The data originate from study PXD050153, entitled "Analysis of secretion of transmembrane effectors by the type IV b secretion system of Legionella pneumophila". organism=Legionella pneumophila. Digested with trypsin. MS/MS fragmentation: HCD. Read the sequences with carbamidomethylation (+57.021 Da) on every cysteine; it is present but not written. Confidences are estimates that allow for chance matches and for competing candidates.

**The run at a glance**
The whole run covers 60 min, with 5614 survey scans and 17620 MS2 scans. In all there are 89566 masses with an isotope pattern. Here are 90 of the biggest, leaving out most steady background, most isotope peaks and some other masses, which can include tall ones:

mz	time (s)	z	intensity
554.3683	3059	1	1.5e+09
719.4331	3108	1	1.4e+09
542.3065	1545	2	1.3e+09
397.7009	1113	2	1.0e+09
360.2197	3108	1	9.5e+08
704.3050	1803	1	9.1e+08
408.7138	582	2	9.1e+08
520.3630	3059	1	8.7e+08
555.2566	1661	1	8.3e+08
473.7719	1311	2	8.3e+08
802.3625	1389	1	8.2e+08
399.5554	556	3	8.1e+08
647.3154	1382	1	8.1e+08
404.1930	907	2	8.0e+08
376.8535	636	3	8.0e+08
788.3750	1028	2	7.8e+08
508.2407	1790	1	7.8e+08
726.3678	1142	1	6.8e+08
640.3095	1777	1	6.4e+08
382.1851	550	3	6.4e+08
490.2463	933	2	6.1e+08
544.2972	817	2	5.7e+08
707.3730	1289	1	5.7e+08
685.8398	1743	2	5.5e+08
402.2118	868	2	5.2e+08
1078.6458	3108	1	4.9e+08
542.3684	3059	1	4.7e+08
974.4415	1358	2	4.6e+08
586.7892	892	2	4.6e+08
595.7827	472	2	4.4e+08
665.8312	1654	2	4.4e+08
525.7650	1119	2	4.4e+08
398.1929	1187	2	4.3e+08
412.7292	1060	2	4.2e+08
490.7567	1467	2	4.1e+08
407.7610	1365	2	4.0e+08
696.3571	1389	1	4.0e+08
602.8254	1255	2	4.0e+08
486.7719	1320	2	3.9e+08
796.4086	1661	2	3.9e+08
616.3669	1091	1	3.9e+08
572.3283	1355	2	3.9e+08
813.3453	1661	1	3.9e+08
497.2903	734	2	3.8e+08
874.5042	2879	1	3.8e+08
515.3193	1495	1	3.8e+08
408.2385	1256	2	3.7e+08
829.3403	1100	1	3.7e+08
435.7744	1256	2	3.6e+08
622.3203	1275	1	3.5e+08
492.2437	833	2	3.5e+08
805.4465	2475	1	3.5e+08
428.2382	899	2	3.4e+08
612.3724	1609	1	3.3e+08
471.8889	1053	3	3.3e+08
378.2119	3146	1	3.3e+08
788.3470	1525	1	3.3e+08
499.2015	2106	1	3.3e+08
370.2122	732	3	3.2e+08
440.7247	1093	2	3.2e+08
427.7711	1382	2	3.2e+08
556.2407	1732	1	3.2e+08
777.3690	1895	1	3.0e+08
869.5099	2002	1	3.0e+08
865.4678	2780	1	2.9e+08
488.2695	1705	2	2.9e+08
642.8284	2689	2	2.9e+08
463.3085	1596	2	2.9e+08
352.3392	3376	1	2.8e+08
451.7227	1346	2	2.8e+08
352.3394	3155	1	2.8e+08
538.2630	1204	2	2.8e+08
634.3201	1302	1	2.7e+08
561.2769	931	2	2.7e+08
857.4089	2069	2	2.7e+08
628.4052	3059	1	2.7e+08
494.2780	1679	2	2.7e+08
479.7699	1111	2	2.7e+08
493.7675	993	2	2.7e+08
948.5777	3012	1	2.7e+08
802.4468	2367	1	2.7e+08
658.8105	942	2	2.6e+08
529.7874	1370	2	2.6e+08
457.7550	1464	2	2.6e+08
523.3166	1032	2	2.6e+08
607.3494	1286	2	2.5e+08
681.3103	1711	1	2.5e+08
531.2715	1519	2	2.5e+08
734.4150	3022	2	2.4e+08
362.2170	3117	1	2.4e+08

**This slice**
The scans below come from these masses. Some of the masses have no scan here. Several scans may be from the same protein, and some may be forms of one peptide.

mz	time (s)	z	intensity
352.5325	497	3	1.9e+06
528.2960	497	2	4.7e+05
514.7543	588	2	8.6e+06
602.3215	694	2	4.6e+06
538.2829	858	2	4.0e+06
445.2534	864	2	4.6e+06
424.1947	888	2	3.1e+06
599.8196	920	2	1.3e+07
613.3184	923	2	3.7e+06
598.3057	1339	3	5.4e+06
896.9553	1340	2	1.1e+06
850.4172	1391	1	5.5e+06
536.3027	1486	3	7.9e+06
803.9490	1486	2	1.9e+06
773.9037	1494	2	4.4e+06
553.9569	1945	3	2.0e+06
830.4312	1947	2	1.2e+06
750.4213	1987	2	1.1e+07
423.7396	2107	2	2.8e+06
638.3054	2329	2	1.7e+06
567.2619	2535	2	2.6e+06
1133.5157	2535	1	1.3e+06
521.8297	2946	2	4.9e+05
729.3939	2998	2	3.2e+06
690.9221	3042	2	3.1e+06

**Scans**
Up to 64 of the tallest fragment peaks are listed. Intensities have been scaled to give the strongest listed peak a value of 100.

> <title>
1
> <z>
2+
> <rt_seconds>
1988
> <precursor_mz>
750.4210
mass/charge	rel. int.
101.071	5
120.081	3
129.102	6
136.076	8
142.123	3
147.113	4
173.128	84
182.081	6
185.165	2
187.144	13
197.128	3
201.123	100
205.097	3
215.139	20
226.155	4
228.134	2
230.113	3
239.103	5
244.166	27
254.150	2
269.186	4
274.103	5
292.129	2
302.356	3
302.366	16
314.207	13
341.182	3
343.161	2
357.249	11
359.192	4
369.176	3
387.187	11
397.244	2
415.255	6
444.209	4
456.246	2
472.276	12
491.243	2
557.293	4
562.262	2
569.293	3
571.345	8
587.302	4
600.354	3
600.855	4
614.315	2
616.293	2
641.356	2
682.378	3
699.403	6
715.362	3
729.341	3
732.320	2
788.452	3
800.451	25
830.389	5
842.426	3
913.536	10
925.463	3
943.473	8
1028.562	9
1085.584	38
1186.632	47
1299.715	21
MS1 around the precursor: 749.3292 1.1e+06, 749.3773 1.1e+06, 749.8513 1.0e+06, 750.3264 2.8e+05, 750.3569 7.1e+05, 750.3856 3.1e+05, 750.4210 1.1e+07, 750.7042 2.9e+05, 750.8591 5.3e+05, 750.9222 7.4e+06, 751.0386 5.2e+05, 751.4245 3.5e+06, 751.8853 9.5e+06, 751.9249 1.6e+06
Identified fragments:
mz,ion
101.071,Q immonium
129.102,y1-H2O
147.113,y1
173.128,a2
187.144,int. IT-CO
197.128,int. IT-H2O
201.123,b2
215.139,int. IT
226.155,y2-H2O
228.134,int. QV
230.113,int. TQ
244.166,y2
274.103,int. TGD
314.207,b3
343.161,int. QVD
357.249,y3
387.187,int. ITGD
397.244,b4-H2O
415.255,b4
444.209,int. TQVD
456.246,int. QVDL
472.276,b5
569.293,b6-H2O
571.345,y5
587.302,b6
641.356,y12-H2O++
682.378,b7-H2O
699.403,y6
800.451,y7
913.536,y8
1028.562,b10
1085.584,y10
1186.632,y11
1299.715,y12
Assignment: TVITGDITQVDLPK
Confidence in the match: high
Protein: PhoH-like protein (JBK99_05760, A0AAN5Q121)

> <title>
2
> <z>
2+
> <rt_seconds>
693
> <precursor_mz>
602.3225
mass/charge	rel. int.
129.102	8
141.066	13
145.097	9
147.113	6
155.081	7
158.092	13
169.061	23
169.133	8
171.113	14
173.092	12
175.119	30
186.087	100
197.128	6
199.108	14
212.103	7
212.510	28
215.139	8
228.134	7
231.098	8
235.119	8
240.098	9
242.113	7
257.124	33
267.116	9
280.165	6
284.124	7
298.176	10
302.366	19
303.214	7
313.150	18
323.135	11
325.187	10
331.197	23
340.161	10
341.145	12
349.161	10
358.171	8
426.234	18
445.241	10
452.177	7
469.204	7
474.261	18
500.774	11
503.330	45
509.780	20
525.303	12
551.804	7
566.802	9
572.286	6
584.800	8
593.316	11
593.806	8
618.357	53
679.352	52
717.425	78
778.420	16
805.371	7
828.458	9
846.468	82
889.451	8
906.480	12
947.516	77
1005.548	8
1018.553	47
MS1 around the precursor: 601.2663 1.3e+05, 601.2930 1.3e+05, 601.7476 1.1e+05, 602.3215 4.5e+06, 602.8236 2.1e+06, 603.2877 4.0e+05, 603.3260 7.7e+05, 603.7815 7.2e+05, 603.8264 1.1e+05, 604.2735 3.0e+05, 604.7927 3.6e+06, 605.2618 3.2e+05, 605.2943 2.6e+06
Identified fragments:
mz,ion
145.097,int. AT-CO
155.081,int. AT-H2O
158.092,a2
169.061,b2-NH3
173.092,int. AT
175.119,y1
186.087,b2
231.098,int. TE
240.098,b3-NH3
257.124,b3
303.214,y2
340.161,b4-H2O
341.145,b4-NH3
358.171,b4
469.204,b5-H2O
474.261,y8++
500.774,y9-H2O++
503.330,y4
509.780,y9++
566.802,y10++
593.316,precursor-H2O++
593.806,precursor-NH3++
618.357,y5
717.425,y6
828.458,y7-H2O
846.468,y7
947.516,y8
1018.553,y9
Assignment: ANATEVDSLKR
Confidence in the match: high
Protein: VipA (vipA, Q5ZYI2)

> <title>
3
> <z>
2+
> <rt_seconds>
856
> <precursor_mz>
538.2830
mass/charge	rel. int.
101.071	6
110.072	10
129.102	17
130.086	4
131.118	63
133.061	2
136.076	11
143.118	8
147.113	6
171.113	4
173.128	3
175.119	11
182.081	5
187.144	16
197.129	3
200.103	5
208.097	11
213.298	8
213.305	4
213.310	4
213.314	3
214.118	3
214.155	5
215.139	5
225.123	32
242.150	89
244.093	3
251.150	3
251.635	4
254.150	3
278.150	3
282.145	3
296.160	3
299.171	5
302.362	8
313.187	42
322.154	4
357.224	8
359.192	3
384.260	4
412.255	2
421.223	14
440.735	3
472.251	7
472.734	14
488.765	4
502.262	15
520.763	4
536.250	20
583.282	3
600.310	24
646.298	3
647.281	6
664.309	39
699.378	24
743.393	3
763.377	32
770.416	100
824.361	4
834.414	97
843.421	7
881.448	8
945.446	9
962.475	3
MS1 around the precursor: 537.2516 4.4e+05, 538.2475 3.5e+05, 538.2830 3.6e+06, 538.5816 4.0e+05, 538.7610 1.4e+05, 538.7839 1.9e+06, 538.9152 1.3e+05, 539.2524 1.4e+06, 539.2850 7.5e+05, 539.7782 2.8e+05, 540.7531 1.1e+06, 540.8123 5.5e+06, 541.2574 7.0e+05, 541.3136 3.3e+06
Identified fragments:
mz,ion
101.071,Q immonium
143.118,int. AV-CO
171.113,int. AV
175.119,y1
200.103,int. QA
214.155,a2
225.123,b2-NH3
242.150,b2
244.093,int. QD
296.160,b3-NH3
299.171,int. QAV
313.187,b3
322.154,y2
357.224,y3-CH4SO
384.260,a4
412.255,b4
421.223,y3
472.251,y4-CH4SO
472.734,y8-H2O++
536.250,y4
600.310,y5-CH4SO
646.298,y5-H2O
647.281,y5-NH3
664.309,y5
699.378,y6-CH4SO
763.377,y6
770.416,y7-CH4SO
834.414,y7
945.446,y8-NH3
962.475,y8
Assignment: LQAVQDVM[Oxidation]R
Confidence in the match: high
Protein: UDP-N-acetylglucosamine--N-acetylmuramyl-(pentapeptide) pyrophosphoryl-undecaprenol N-acetylglucosamine transferase (murG, Q5ZXC4)

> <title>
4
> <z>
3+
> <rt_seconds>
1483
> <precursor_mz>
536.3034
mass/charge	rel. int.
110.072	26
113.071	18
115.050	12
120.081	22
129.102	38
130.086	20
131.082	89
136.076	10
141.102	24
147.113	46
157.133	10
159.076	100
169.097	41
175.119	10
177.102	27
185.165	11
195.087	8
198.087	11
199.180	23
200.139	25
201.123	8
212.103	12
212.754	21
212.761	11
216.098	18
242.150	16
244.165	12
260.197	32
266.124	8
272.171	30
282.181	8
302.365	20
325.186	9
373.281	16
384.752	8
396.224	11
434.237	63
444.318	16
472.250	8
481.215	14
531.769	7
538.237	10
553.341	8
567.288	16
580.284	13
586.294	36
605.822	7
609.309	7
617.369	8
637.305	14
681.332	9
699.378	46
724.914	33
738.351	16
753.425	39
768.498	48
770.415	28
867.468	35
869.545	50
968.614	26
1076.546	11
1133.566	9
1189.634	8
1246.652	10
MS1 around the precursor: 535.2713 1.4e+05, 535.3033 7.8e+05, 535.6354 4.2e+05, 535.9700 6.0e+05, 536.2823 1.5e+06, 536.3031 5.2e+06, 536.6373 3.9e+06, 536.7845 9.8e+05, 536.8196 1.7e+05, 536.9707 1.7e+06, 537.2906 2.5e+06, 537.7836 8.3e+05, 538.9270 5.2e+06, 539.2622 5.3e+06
Identified fragments:
mz,ion
110.072,H immonium
115.050,int. GG
129.102,y1-H2O
130.086,y1-NH3
131.082,a2
147.113,y1
159.076,b2
195.087,int. GH
198.087,b3-H2O
201.123,int. VT
212.103,int. PN
216.098,b3
260.197,y2
266.124,int. AGH
325.186,int. PNI
373.281,y3
384.752,y7++
396.224,int. PNIA
444.318,y4
553.341,y10++
617.369,y12++
724.914,y15++
738.351,b9
753.425,y16++
768.498,y7
869.545,y8
968.614,y9
Assignment: TGGGTAGHVTPNIALIK
Confidence in the match: high
Protein: UDP-N-acetylglucosamine--N-acetylmuramyl-(pentapeptide) pyrophosphoryl-undecaprenol N-acetylglucosamine transferase (murG, Q5ZXC4)

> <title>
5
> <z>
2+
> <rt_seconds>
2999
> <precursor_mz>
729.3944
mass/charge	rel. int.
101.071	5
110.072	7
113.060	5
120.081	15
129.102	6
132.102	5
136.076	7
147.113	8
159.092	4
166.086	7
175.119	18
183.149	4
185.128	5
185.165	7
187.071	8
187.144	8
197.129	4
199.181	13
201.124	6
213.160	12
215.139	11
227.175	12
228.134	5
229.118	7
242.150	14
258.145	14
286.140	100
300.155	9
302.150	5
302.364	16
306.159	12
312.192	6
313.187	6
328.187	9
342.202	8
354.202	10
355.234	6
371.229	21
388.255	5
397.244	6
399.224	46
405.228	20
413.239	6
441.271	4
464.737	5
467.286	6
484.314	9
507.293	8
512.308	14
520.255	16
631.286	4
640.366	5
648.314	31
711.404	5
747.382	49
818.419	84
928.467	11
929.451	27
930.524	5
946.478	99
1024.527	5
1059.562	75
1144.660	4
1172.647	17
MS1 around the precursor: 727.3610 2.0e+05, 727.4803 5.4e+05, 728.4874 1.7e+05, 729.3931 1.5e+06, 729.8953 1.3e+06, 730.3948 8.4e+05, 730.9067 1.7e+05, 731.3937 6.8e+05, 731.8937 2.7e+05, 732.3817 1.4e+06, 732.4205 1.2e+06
Identified fragments:
mz,ion
101.071,Q immonium
175.119,y1
185.165,int. VL-CO
187.071,b2
199.181,int. LL-CO
213.160,int. VL
227.175,int. LL
228.134,int. VQ
242.150,int. LQ
258.145,a3
286.140,b3
306.159,y2
313.187,int. LQA
328.187,int. DVL
355.234,int. LLQ
371.229,a4
399.224,b4
405.228,y3
441.271,int. DVLL
464.737,y8-H2O++
484.314,a5
512.308,b5
520.255,y4
631.286,y5-NH3
640.366,b6
648.314,y5
711.404,b7
747.382,y6
818.419,y7
928.467,y8-H2O
929.451,y8-NH3
946.478,y8
1059.562,y9
1172.647,y10
Assignment: ADVLLQAVQDVMR
Confidence in the match: high
Protein: UDP-N-acetylglucosamine--N-acetylmuramyl-(pentapeptide) pyrophosphoryl-undecaprenol N-acetylglucosamine transferase (murG, Q5ZXC4)

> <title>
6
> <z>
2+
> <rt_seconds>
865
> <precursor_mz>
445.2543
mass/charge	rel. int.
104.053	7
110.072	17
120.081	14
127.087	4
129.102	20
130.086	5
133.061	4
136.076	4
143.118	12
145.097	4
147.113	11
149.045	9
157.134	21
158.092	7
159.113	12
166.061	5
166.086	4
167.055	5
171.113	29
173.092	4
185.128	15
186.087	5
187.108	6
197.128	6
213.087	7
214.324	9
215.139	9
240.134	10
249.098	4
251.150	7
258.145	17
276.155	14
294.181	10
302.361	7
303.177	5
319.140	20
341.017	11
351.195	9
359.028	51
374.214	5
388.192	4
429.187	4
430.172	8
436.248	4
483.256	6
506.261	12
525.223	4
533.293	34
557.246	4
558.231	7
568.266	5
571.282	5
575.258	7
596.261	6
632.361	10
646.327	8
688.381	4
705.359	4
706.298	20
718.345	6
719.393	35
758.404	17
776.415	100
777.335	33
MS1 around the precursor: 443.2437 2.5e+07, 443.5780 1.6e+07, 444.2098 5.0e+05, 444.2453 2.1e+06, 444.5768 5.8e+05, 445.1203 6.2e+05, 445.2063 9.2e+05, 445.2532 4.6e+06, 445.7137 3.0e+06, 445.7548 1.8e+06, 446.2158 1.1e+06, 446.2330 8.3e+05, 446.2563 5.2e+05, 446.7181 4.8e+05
Identified fragments:
mz,ion
129.102,y1-H2O
130.086,y1-NH3
143.118,a2
147.113,y1
159.113,int. SV-CO
171.113,b2
187.108,int. SV
240.134,b3-H2O
258.145,b3
276.155,y2
351.195,y7-H2O++
436.248,precursor-H2O++
483.256,b6-H2O
533.293,y5
632.361,y6
719.393,y7
758.404,y8-H2O
776.415,y8
Assignment: IGSVSGIEK
Confidence in the match: high
Protein: UDP-N-acetylglucosamine--N-acetylmuramyl-(pentapeptide) pyrophosphoryl-undecaprenol N-acetylglucosamine transferase (murG, Q5ZXC4)

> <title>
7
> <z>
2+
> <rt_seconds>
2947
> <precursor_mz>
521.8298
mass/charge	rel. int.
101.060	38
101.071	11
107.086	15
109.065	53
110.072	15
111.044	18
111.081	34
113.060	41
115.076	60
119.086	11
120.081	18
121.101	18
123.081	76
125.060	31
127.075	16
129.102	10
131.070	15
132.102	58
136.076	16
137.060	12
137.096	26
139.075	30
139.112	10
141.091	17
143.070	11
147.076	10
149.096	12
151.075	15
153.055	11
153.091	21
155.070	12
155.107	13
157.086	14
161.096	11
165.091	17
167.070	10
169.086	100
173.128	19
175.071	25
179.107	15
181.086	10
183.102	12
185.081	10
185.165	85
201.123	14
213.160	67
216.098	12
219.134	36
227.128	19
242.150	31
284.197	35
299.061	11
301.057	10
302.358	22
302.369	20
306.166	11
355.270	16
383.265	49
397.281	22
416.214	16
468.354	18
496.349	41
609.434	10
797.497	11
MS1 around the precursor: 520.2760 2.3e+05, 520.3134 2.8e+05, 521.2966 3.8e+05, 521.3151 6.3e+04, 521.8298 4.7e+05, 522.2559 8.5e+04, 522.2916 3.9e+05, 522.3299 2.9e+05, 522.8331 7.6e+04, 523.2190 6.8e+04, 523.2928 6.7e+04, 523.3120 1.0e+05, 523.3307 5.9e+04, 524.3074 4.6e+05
Identified fragments:
mz,ion
101.071,Q immonium
132.102,y1
185.165,a2
201.123,y2-H2O
213.160,b2
219.134,y2
284.197,int. LGI
306.166,y3
355.270,a4
383.265,b4
397.281,int. LGII
416.214,y4-H2O
468.354,a5
496.349,b5
609.434,b6
Assignment: IVLGIIQSSL
Confidence in the match: high
Protein: UDP-N-acetylglucosamine--N-acetylmuramyl-(pentapeptide) pyrophosphoryl-undecaprenol N-acetylglucosamine transferase (murG, Q5ZXC4)

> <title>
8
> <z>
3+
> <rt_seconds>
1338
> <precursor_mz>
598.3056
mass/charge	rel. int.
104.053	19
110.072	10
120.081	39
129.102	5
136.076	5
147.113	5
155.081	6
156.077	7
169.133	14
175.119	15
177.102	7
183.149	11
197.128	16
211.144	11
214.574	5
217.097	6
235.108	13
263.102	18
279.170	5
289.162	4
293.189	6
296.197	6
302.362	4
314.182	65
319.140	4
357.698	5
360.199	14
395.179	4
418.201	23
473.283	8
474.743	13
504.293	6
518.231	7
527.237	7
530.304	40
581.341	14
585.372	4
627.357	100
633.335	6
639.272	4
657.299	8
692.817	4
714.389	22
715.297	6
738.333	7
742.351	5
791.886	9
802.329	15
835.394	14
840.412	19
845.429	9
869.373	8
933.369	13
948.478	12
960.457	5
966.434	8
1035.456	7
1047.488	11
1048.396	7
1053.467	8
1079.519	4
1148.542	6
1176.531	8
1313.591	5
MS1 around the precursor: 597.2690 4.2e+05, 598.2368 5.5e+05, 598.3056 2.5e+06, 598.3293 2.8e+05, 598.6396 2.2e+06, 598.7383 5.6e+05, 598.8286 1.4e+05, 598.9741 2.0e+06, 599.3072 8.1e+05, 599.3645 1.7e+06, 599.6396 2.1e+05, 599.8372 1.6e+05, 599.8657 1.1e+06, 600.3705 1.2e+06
Identified fragments:
mz,ion
104.053,M immonium
110.072,H immonium
155.081,int. PG
169.133,int. PV-CO
175.119,y1
183.149,a2
197.128,int. PV
211.144,b2
289.162,y2
296.197,int. PVV
314.182,y6++
357.698,y7++
360.199,y3
473.283,y4
474.743,b9++
504.293,int. PVVAH
530.304,y5
627.357,y6
633.335,int. PVVAHE
657.299,y12++
692.817,y13++
714.389,y7
742.351,y14++
791.886,y15++
840.412,y16++
845.429,y8
948.478,b9
960.457,y9
1047.488,y10
1079.519,b10
1148.542,b11-H2O
1176.531,y11
1313.591,y12
Assignment: IPVVAHESDMSPGLANR
Confidence in the match: high
Protein: UDP-N-acetylglucosamine--N-acetylmuramyl-(pentapeptide) pyrophosphoryl-undecaprenol N-acetylglucosamine transferase (murG, Q5ZXC4)

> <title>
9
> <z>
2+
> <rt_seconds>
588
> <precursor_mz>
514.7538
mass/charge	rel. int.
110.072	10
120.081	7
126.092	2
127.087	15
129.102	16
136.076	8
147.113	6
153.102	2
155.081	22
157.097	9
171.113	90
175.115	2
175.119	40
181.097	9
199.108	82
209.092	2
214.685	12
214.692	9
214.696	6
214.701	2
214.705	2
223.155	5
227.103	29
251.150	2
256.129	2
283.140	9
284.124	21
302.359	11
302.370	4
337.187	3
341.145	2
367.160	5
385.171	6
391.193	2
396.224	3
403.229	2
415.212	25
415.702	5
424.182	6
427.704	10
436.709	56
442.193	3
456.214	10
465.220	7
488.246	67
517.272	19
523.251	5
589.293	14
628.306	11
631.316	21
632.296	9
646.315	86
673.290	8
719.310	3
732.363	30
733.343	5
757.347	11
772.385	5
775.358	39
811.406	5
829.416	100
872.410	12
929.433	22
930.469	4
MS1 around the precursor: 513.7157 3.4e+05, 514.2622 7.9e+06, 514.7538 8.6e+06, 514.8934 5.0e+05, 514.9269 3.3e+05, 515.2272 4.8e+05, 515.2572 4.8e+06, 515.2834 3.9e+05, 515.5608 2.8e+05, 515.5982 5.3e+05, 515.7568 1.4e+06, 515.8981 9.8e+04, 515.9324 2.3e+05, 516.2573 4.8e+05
Identified fragments:
mz,ion
129.102,a2
157.097,b2
175.119,y1
256.129,int. GTP
284.124,int. GPE
341.145,int. GPEG
385.171,int. PEGT
391.193,y3
427.704,y8-H2O++
436.709,y8++
456.214,y9-H2O++
465.220,y9++
488.246,y4
523.251,b6-H2O
589.293,y5
628.306,y6-H2O
646.315,y6
757.347,y7-H2O
775.358,y7
872.410,y8
929.433,y9
Assignment: VGPEGTPSER
Confidence in the match: high
Protein: VipA (vipA, Q5ZYI2)

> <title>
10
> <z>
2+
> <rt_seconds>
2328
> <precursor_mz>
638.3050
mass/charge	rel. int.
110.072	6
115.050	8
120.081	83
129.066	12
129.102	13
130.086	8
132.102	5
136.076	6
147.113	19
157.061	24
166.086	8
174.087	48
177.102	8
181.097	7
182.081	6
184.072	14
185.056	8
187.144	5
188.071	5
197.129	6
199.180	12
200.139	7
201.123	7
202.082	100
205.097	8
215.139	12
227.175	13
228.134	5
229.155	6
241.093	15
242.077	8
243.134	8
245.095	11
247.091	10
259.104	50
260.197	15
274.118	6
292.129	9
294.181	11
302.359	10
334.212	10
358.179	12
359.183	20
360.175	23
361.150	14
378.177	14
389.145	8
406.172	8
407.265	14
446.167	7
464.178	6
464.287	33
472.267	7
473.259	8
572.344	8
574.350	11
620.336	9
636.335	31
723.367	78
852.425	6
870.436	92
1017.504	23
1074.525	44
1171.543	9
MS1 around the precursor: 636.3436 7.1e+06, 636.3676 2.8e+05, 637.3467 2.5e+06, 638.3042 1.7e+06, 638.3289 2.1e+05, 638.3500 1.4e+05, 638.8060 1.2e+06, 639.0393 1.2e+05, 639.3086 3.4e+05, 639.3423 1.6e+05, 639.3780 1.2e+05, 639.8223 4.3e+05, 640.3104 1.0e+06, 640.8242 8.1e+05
Identified fragments:
mz,ion
120.081,F immonium
129.102,y1-H2O
130.086,y1-NH3
147.113,y1
174.087,a2
177.102,int. GF-CO
184.072,b2-H2O
185.056,b2-NH3
202.082,b2
205.097,int. GF
241.093,b3-H2O
242.077,b3-NH3
259.104,b3
260.197,y2
274.118,int. SGF-H2O
292.129,int. SGF
378.177,a4
389.145,b4-NH3
406.172,b4
407.265,y3
464.287,y4
636.335,y6
723.367,y7
852.425,y8-H2O
870.436,y8
1017.504,y9
1074.525,y10
Assignment: NSGFFSGDGFLK
Confidence in the match: high
Protein: VipA (vipA, Q5ZYI2)

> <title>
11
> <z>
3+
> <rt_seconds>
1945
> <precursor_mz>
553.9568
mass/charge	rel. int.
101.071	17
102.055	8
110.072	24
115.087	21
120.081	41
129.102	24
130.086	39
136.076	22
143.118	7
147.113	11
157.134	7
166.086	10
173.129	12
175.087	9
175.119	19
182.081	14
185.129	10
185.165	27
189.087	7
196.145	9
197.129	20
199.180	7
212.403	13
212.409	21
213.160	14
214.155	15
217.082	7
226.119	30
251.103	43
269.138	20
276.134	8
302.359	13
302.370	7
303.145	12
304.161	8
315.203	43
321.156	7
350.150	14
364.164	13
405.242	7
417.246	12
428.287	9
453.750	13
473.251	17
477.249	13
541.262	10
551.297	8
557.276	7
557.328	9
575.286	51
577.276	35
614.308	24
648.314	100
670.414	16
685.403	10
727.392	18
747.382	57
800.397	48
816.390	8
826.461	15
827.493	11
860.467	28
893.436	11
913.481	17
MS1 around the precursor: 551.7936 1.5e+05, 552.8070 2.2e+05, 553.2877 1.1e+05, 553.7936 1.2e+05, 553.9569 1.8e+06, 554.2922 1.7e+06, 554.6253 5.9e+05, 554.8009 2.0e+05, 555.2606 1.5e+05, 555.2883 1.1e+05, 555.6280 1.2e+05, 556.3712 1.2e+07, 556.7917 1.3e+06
Identified fragments:
mz,ion
101.071,a1
102.055,E immonium
110.072,H immonium
120.081,F immonium
129.102,y1-H2O
130.086,y1-NH3
147.113,y1
214.155,a2
315.203,a3
364.164,y3
477.249,y4
541.262,b5-H2O
551.297,y9++
614.308,y5
727.392,y6
816.390,b7-H2O
826.461,y7
Assignment: QLTSEFQVIHLCGK
Confidence in the match: high
Protein: UDP-N-acetylglucosamine--N-acetylmuramyl-(pentapeptide) pyrophosphoryl-undecaprenol N-acetylglucosamine transferase (murG, Q5ZXC4)

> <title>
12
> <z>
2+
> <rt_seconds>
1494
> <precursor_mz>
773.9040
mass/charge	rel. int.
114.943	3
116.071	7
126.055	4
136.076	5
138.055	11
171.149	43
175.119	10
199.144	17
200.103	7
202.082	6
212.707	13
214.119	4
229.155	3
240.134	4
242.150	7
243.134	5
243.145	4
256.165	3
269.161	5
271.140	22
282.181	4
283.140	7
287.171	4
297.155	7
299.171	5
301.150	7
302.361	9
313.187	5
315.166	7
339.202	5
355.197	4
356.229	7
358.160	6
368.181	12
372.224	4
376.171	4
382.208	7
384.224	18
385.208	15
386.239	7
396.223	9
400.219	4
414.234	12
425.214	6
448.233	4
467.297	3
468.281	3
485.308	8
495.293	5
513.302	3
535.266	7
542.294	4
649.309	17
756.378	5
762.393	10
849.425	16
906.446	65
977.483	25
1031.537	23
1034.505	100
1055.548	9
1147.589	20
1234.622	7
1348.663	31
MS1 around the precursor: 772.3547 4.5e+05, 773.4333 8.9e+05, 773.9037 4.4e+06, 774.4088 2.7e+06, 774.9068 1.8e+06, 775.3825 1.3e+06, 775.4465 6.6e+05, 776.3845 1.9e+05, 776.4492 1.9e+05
Identified fragments:
mz,ion
171.149,a2
175.119,y1
199.144,b2
202.082,int. NS
214.119,int. VGG
242.150,int. LGA
256.165,b3
297.155,int. SIN-H2O
299.171,int. LGAG
301.150,int. VGGS
313.187,b4
315.166,int. SIN
372.224,a5
382.208,b5-H2O
400.219,b5
448.233,y3
485.308,a6
495.293,b6-H2O
513.302,b6
535.266,y4
649.309,y5
762.393,y6
849.425,y7
906.446,y8
977.483,y9
1034.505,y10
1147.589,y11
1234.622,y12
1348.663,y14
Assignment: VVGGSLGAGSINSCIR
Confidence in the match: high
Protein: UDP-N-acetylglucosamine--N-acetylmuramyl-(pentapeptide) pyrophosphoryl-undecaprenol N-acetylglucosamine transferase (murG, Q5ZXC4)

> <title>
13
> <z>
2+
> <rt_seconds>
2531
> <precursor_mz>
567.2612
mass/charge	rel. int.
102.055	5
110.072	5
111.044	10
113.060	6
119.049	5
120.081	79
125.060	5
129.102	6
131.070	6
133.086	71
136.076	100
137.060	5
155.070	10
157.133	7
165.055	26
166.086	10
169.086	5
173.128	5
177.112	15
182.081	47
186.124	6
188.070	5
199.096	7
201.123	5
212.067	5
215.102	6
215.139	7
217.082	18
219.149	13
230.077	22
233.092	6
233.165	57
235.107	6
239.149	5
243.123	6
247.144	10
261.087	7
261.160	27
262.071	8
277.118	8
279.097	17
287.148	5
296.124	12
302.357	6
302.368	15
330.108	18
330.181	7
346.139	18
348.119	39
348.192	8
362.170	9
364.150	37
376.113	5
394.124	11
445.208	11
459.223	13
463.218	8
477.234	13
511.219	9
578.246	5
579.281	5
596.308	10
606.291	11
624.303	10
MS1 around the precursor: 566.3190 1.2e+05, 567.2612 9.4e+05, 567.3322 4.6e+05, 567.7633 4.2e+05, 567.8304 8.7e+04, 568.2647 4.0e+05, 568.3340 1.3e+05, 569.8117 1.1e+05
Identified fragments:
mz,ion
102.055,E immonium
120.081,F immonium
136.076,Y immonium
182.081,y1
215.102,int. VD
217.082,int. SE
219.149,int. FV-CO
230.077,int. DN
233.165,a2
235.107,int. FS
247.144,int. FV
261.160,b2
277.118,int. EF
279.097,y2-NH3
296.124,y2
330.181,b3-H2O
346.139,int. FSE-H2O
348.192,b3
362.170,int. FVD
364.150,int. FSE
394.124,y3-NH3
459.223,b4-H2O
463.218,int. SEFV
477.234,b4
511.219,int. FSEF
596.308,a5
606.291,b5-H2O
624.303,b5
Assignment: LFSEFVDNY
Confidence in the match: high
Protein: VipA (vipA, Q5ZYI2)

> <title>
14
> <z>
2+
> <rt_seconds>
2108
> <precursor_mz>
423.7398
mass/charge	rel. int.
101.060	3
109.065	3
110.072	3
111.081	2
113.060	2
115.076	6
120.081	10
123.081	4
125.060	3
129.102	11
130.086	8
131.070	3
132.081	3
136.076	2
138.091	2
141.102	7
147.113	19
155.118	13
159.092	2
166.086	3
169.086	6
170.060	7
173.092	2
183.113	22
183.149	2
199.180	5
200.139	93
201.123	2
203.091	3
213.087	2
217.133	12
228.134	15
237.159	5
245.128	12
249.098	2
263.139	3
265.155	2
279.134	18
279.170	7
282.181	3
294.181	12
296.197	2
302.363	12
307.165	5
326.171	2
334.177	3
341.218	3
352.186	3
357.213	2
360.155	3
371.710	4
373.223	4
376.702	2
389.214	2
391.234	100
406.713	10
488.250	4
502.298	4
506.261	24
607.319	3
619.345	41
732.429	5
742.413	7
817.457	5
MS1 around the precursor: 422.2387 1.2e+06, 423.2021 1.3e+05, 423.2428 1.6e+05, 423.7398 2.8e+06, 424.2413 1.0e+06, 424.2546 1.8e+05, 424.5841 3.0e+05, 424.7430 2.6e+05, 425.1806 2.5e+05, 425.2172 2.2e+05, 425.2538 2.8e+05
Identified fragments:
mz,ion
120.081,F immonium
129.102,y1-H2O
130.086,y1-NH3
147.113,y1
200.139,a2
213.087,int. DP
217.133,int. PF-CO
228.134,b2
245.128,int. PF
294.181,y2
326.171,int. LDP
341.218,b3
360.155,int. DPF
373.223,y3-H2O
391.234,y3
488.250,y4-H2O
506.261,y4
619.345,y5
732.429,y6
Assignment: NLLDPFK
Confidence in the match: high
Protein: UDP-N-acetylglucosamine--N-acetylmuramyl-(pentapeptide) pyrophosphoryl-undecaprenol N-acetylglucosamine transferase (murG, Q5ZXC4)

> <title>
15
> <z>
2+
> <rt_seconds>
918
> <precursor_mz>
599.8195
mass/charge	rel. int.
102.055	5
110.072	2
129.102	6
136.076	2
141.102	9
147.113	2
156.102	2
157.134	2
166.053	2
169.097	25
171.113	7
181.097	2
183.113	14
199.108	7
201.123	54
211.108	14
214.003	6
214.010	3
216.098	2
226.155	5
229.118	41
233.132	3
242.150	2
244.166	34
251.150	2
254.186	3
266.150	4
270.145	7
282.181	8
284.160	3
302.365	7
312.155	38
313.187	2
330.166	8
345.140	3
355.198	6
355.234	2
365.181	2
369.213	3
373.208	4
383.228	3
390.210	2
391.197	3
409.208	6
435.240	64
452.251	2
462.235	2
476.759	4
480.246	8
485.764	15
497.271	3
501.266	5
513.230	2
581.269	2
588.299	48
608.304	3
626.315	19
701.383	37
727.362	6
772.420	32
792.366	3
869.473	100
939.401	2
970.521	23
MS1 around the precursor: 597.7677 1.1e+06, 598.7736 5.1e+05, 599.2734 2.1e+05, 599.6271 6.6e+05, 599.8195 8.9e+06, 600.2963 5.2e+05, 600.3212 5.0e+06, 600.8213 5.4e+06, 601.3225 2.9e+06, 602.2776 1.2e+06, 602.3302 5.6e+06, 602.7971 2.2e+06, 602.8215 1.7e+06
Identified fragments:
mz,ion
102.055,a1
129.102,y1-H2O
141.102,int. PA-CO
147.113,y1
169.097,int. PA
171.113,int. TP-CO
181.097,int. TP-H2O
199.108,int. TP
201.123,a2
211.108,b2-H2O
216.098,int. SQ
226.155,y2-H2O
229.118,b2
244.166,y2
270.145,int. TPA
282.181,int. PAI
312.155,b3-H2O
330.166,b3
345.140,int. SQE
355.198,y3-H2O
369.213,int. VTPA
373.208,y3
383.228,int. TPAI
409.208,b4-H2O
435.240,y8++
476.759,y9-H2O++
480.246,b5-H2O
485.764,y9++
497.271,int. PAISQ
501.266,y4
588.299,y5
626.315,int. PAISQE
701.383,y6
772.420,y7
869.473,y8
970.521,y9
Assignment: EVTPAISQEPK
Confidence in the match: high
Protein: VipA (vipA, Q5ZYI2)

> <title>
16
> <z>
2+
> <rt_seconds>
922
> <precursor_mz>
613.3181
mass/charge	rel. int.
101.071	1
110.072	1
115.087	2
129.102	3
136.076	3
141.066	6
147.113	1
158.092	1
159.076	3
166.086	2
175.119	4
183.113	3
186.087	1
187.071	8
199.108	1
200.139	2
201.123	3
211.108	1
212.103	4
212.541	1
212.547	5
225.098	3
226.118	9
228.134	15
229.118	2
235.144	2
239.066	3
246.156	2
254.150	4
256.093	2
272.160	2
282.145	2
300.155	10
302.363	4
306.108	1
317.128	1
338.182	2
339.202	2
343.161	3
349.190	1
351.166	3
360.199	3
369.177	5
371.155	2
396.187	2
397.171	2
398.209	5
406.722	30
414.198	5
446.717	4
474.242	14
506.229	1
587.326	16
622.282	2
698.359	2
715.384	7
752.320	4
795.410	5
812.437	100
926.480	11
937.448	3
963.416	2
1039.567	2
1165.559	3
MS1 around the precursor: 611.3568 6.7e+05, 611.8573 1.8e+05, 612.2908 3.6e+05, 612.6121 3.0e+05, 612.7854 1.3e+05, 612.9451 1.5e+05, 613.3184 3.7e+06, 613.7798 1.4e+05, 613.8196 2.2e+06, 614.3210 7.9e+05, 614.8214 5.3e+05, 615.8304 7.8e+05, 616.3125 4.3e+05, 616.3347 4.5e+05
Identified fragments:
mz,ion
101.071,Q immonium
158.092,y1-NH3
159.076,a2
175.119,y1
186.087,int. NA
187.071,b2
200.139,int. IN-CO
201.123,int. DI-CO
212.103,int. NP
226.118,int. PQ
228.134,int. IN
229.118,int. DI
246.156,y2
272.160,a3
282.145,b3-H2O
300.155,b3
339.202,int. PQI
343.161,int. DIN
360.199,y3
396.187,b4-H2O
397.171,b4-NH3
398.209,y7-NH3++
406.722,y7++
414.198,b4
474.242,y4
587.326,y5
622.282,b6-NH3
698.359,y6-NH3
715.384,y6
795.410,y7-NH3
812.437,y7
926.480,y8
1039.567,y9
Assignment: ADINPQINNAR
Confidence in the match: low
Other possibilities: ADLNPQINNAR (low)
These differ only by I and L, which have the same mass.
Protein: VipA (vipA, Q5ZYI2)

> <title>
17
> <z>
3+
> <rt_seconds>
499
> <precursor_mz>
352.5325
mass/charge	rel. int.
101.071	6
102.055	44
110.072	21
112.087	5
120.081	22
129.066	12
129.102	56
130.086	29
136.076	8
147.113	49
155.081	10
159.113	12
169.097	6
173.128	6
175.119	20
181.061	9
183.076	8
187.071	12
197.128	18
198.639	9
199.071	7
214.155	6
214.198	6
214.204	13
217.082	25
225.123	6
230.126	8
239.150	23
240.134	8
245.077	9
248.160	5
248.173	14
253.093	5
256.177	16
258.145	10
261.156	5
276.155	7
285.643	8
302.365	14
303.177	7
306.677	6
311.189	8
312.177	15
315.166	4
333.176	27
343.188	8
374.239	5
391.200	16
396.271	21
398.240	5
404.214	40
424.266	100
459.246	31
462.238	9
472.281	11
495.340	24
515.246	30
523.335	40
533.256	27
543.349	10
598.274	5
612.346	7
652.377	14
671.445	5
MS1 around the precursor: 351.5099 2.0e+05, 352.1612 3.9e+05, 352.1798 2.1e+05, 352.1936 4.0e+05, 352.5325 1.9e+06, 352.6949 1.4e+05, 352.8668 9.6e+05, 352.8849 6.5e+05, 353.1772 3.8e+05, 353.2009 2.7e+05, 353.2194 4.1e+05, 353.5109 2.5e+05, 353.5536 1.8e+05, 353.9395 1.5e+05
Identified fragments:
mz,ion
101.071,int. AG-CO
102.055,E immonium
112.087,R-NH3 immonium
120.081,b2-NH3++
129.066,int. AG
129.102,y1-H2O
130.086,y1-NH3
147.113,y1
169.097,int. PA
187.071,int. GE
239.150,b2-NH3
256.177,b2
258.145,y2-H2O
276.155,y2
315.166,y3-H2O
333.176,y3
396.271,a4
404.214,y4
424.266,b4
495.340,a5
515.246,y5-H2O
523.335,b5
533.256,y5
652.377,b6
Assignment: VRPAVEAGEK
Confidence in the match: high
Protein: PhoH-like protein (JBK99_05760, A0AAN5Q121)

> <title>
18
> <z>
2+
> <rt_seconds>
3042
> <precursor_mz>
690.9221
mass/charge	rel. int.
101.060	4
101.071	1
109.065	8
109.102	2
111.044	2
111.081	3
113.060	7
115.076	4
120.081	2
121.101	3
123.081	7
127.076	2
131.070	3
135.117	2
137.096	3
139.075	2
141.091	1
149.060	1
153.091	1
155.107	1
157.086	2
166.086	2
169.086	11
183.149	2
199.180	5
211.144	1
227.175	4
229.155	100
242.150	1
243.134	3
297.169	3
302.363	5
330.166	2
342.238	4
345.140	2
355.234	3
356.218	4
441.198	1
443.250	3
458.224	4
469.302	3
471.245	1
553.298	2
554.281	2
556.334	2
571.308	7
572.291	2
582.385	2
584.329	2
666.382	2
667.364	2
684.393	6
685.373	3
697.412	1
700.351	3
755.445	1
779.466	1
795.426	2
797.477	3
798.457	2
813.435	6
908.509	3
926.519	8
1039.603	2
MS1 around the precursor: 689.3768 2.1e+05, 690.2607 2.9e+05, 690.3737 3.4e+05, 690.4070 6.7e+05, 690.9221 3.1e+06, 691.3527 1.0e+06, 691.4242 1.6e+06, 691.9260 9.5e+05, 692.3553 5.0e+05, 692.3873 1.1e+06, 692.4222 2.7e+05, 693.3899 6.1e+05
Identified fragments:
mz,ion
101.071,Q immonium
199.180,a2
211.144,y2-H2O
227.175,b2
229.155,y2
242.150,int. IQ
243.134,int. IE
330.166,int. TDI
342.238,y3
345.140,int. QTD
355.234,b3
356.218,int. IIE
443.250,int. TDII
458.224,int. IQTD
469.302,int. IIEI
471.245,int. DIIE
553.298,b5-H2O
554.281,b5-NH3
571.308,b5
666.382,b6-H2O
667.364,b6-NH3
684.393,b6
779.466,b7-H2O
797.477,b7
908.509,b8-H2O
926.519,b8
1039.603,b9
Assignment: LIQTDIIEILPL
Confidence in the match: high
Protein: PhoH-like protein (JBK99_05760, A0AAN5Q121)

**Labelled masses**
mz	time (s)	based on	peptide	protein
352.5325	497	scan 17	VRPAVEAGEK	PhoH-like protein (A0AAN5Q121)
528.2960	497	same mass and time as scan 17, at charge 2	VRPAVEAGEK	PhoH-like protein (A0AAN5Q121)
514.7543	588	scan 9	VGPEGTPSER	vipA
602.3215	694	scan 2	ANATEVDSLKR	vipA
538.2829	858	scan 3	LQAVQDVM[Oxidation]R	murG
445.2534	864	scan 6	IGSVSGIEK	murG
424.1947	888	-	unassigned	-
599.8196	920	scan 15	EVTPAISQEPK	vipA
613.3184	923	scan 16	ADINPQINNAR (I or L uncertain)	vipA
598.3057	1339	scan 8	IPVVAHESDMSPGLANR	murG
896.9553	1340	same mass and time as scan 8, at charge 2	IPVVAHESDMSPGLANR	murG
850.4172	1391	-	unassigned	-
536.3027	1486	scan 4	TGGGTAGHVTPNIALIK	murG
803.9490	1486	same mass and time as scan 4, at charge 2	TGGGTAGHVTPNIALIK	murG
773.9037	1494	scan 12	VVGGSLGAGSINSCIR	murG
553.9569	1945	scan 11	QLTSEFQVIHLCGK	murG
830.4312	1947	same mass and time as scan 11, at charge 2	QLTSEFQVIHLCGK	murG
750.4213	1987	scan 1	TVITGDITQVDLPK	PhoH-like protein (A0AAN5Q121)
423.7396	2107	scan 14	NLLDPFK	murG
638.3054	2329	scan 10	NSGFFSGDGFLK	vipA
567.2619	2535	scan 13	LFSEFVDNY	vipA
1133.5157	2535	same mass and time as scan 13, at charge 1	LFSEFVDNY	vipA
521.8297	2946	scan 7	IVLGIIQSSL	murG
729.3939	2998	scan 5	ADVLLQAVQDVMR	murG
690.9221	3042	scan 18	LIQTDIIEILPL	PhoH-like protein (A0AAN5Q121)

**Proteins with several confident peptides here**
- Scans 1, 17 and 18: 3 peptides of PhoH-like protein (JBK99_05760, A0AAN5Q121). These scans cover residues 158-167, 202-213 and 252-265 of its 316 residues.
- Scans 2, 9, 10, 13, 15 and 16: 6 peptides of VipA (vipA, Q5ZYI2). These scans cover residues 23-31, 121-130, 152-162, 192-202, 257-267 and 314-325 of its 352 residues.
- Scans 3, 4, 5, 6, 7, 8, 11, 12 and 14: 9 peptides of UDP-N-acetylglucosamine--N-acetylmuramyl-(pentapeptide) pyrophosphoryl-undecaprenol N-acetylglucosamine transferase (murG, Q5ZXC4). These scans cover residues 8-24, 36-44, 70-86, 116-132, 192-207, 212-225 and 314-326 of its 363 residues.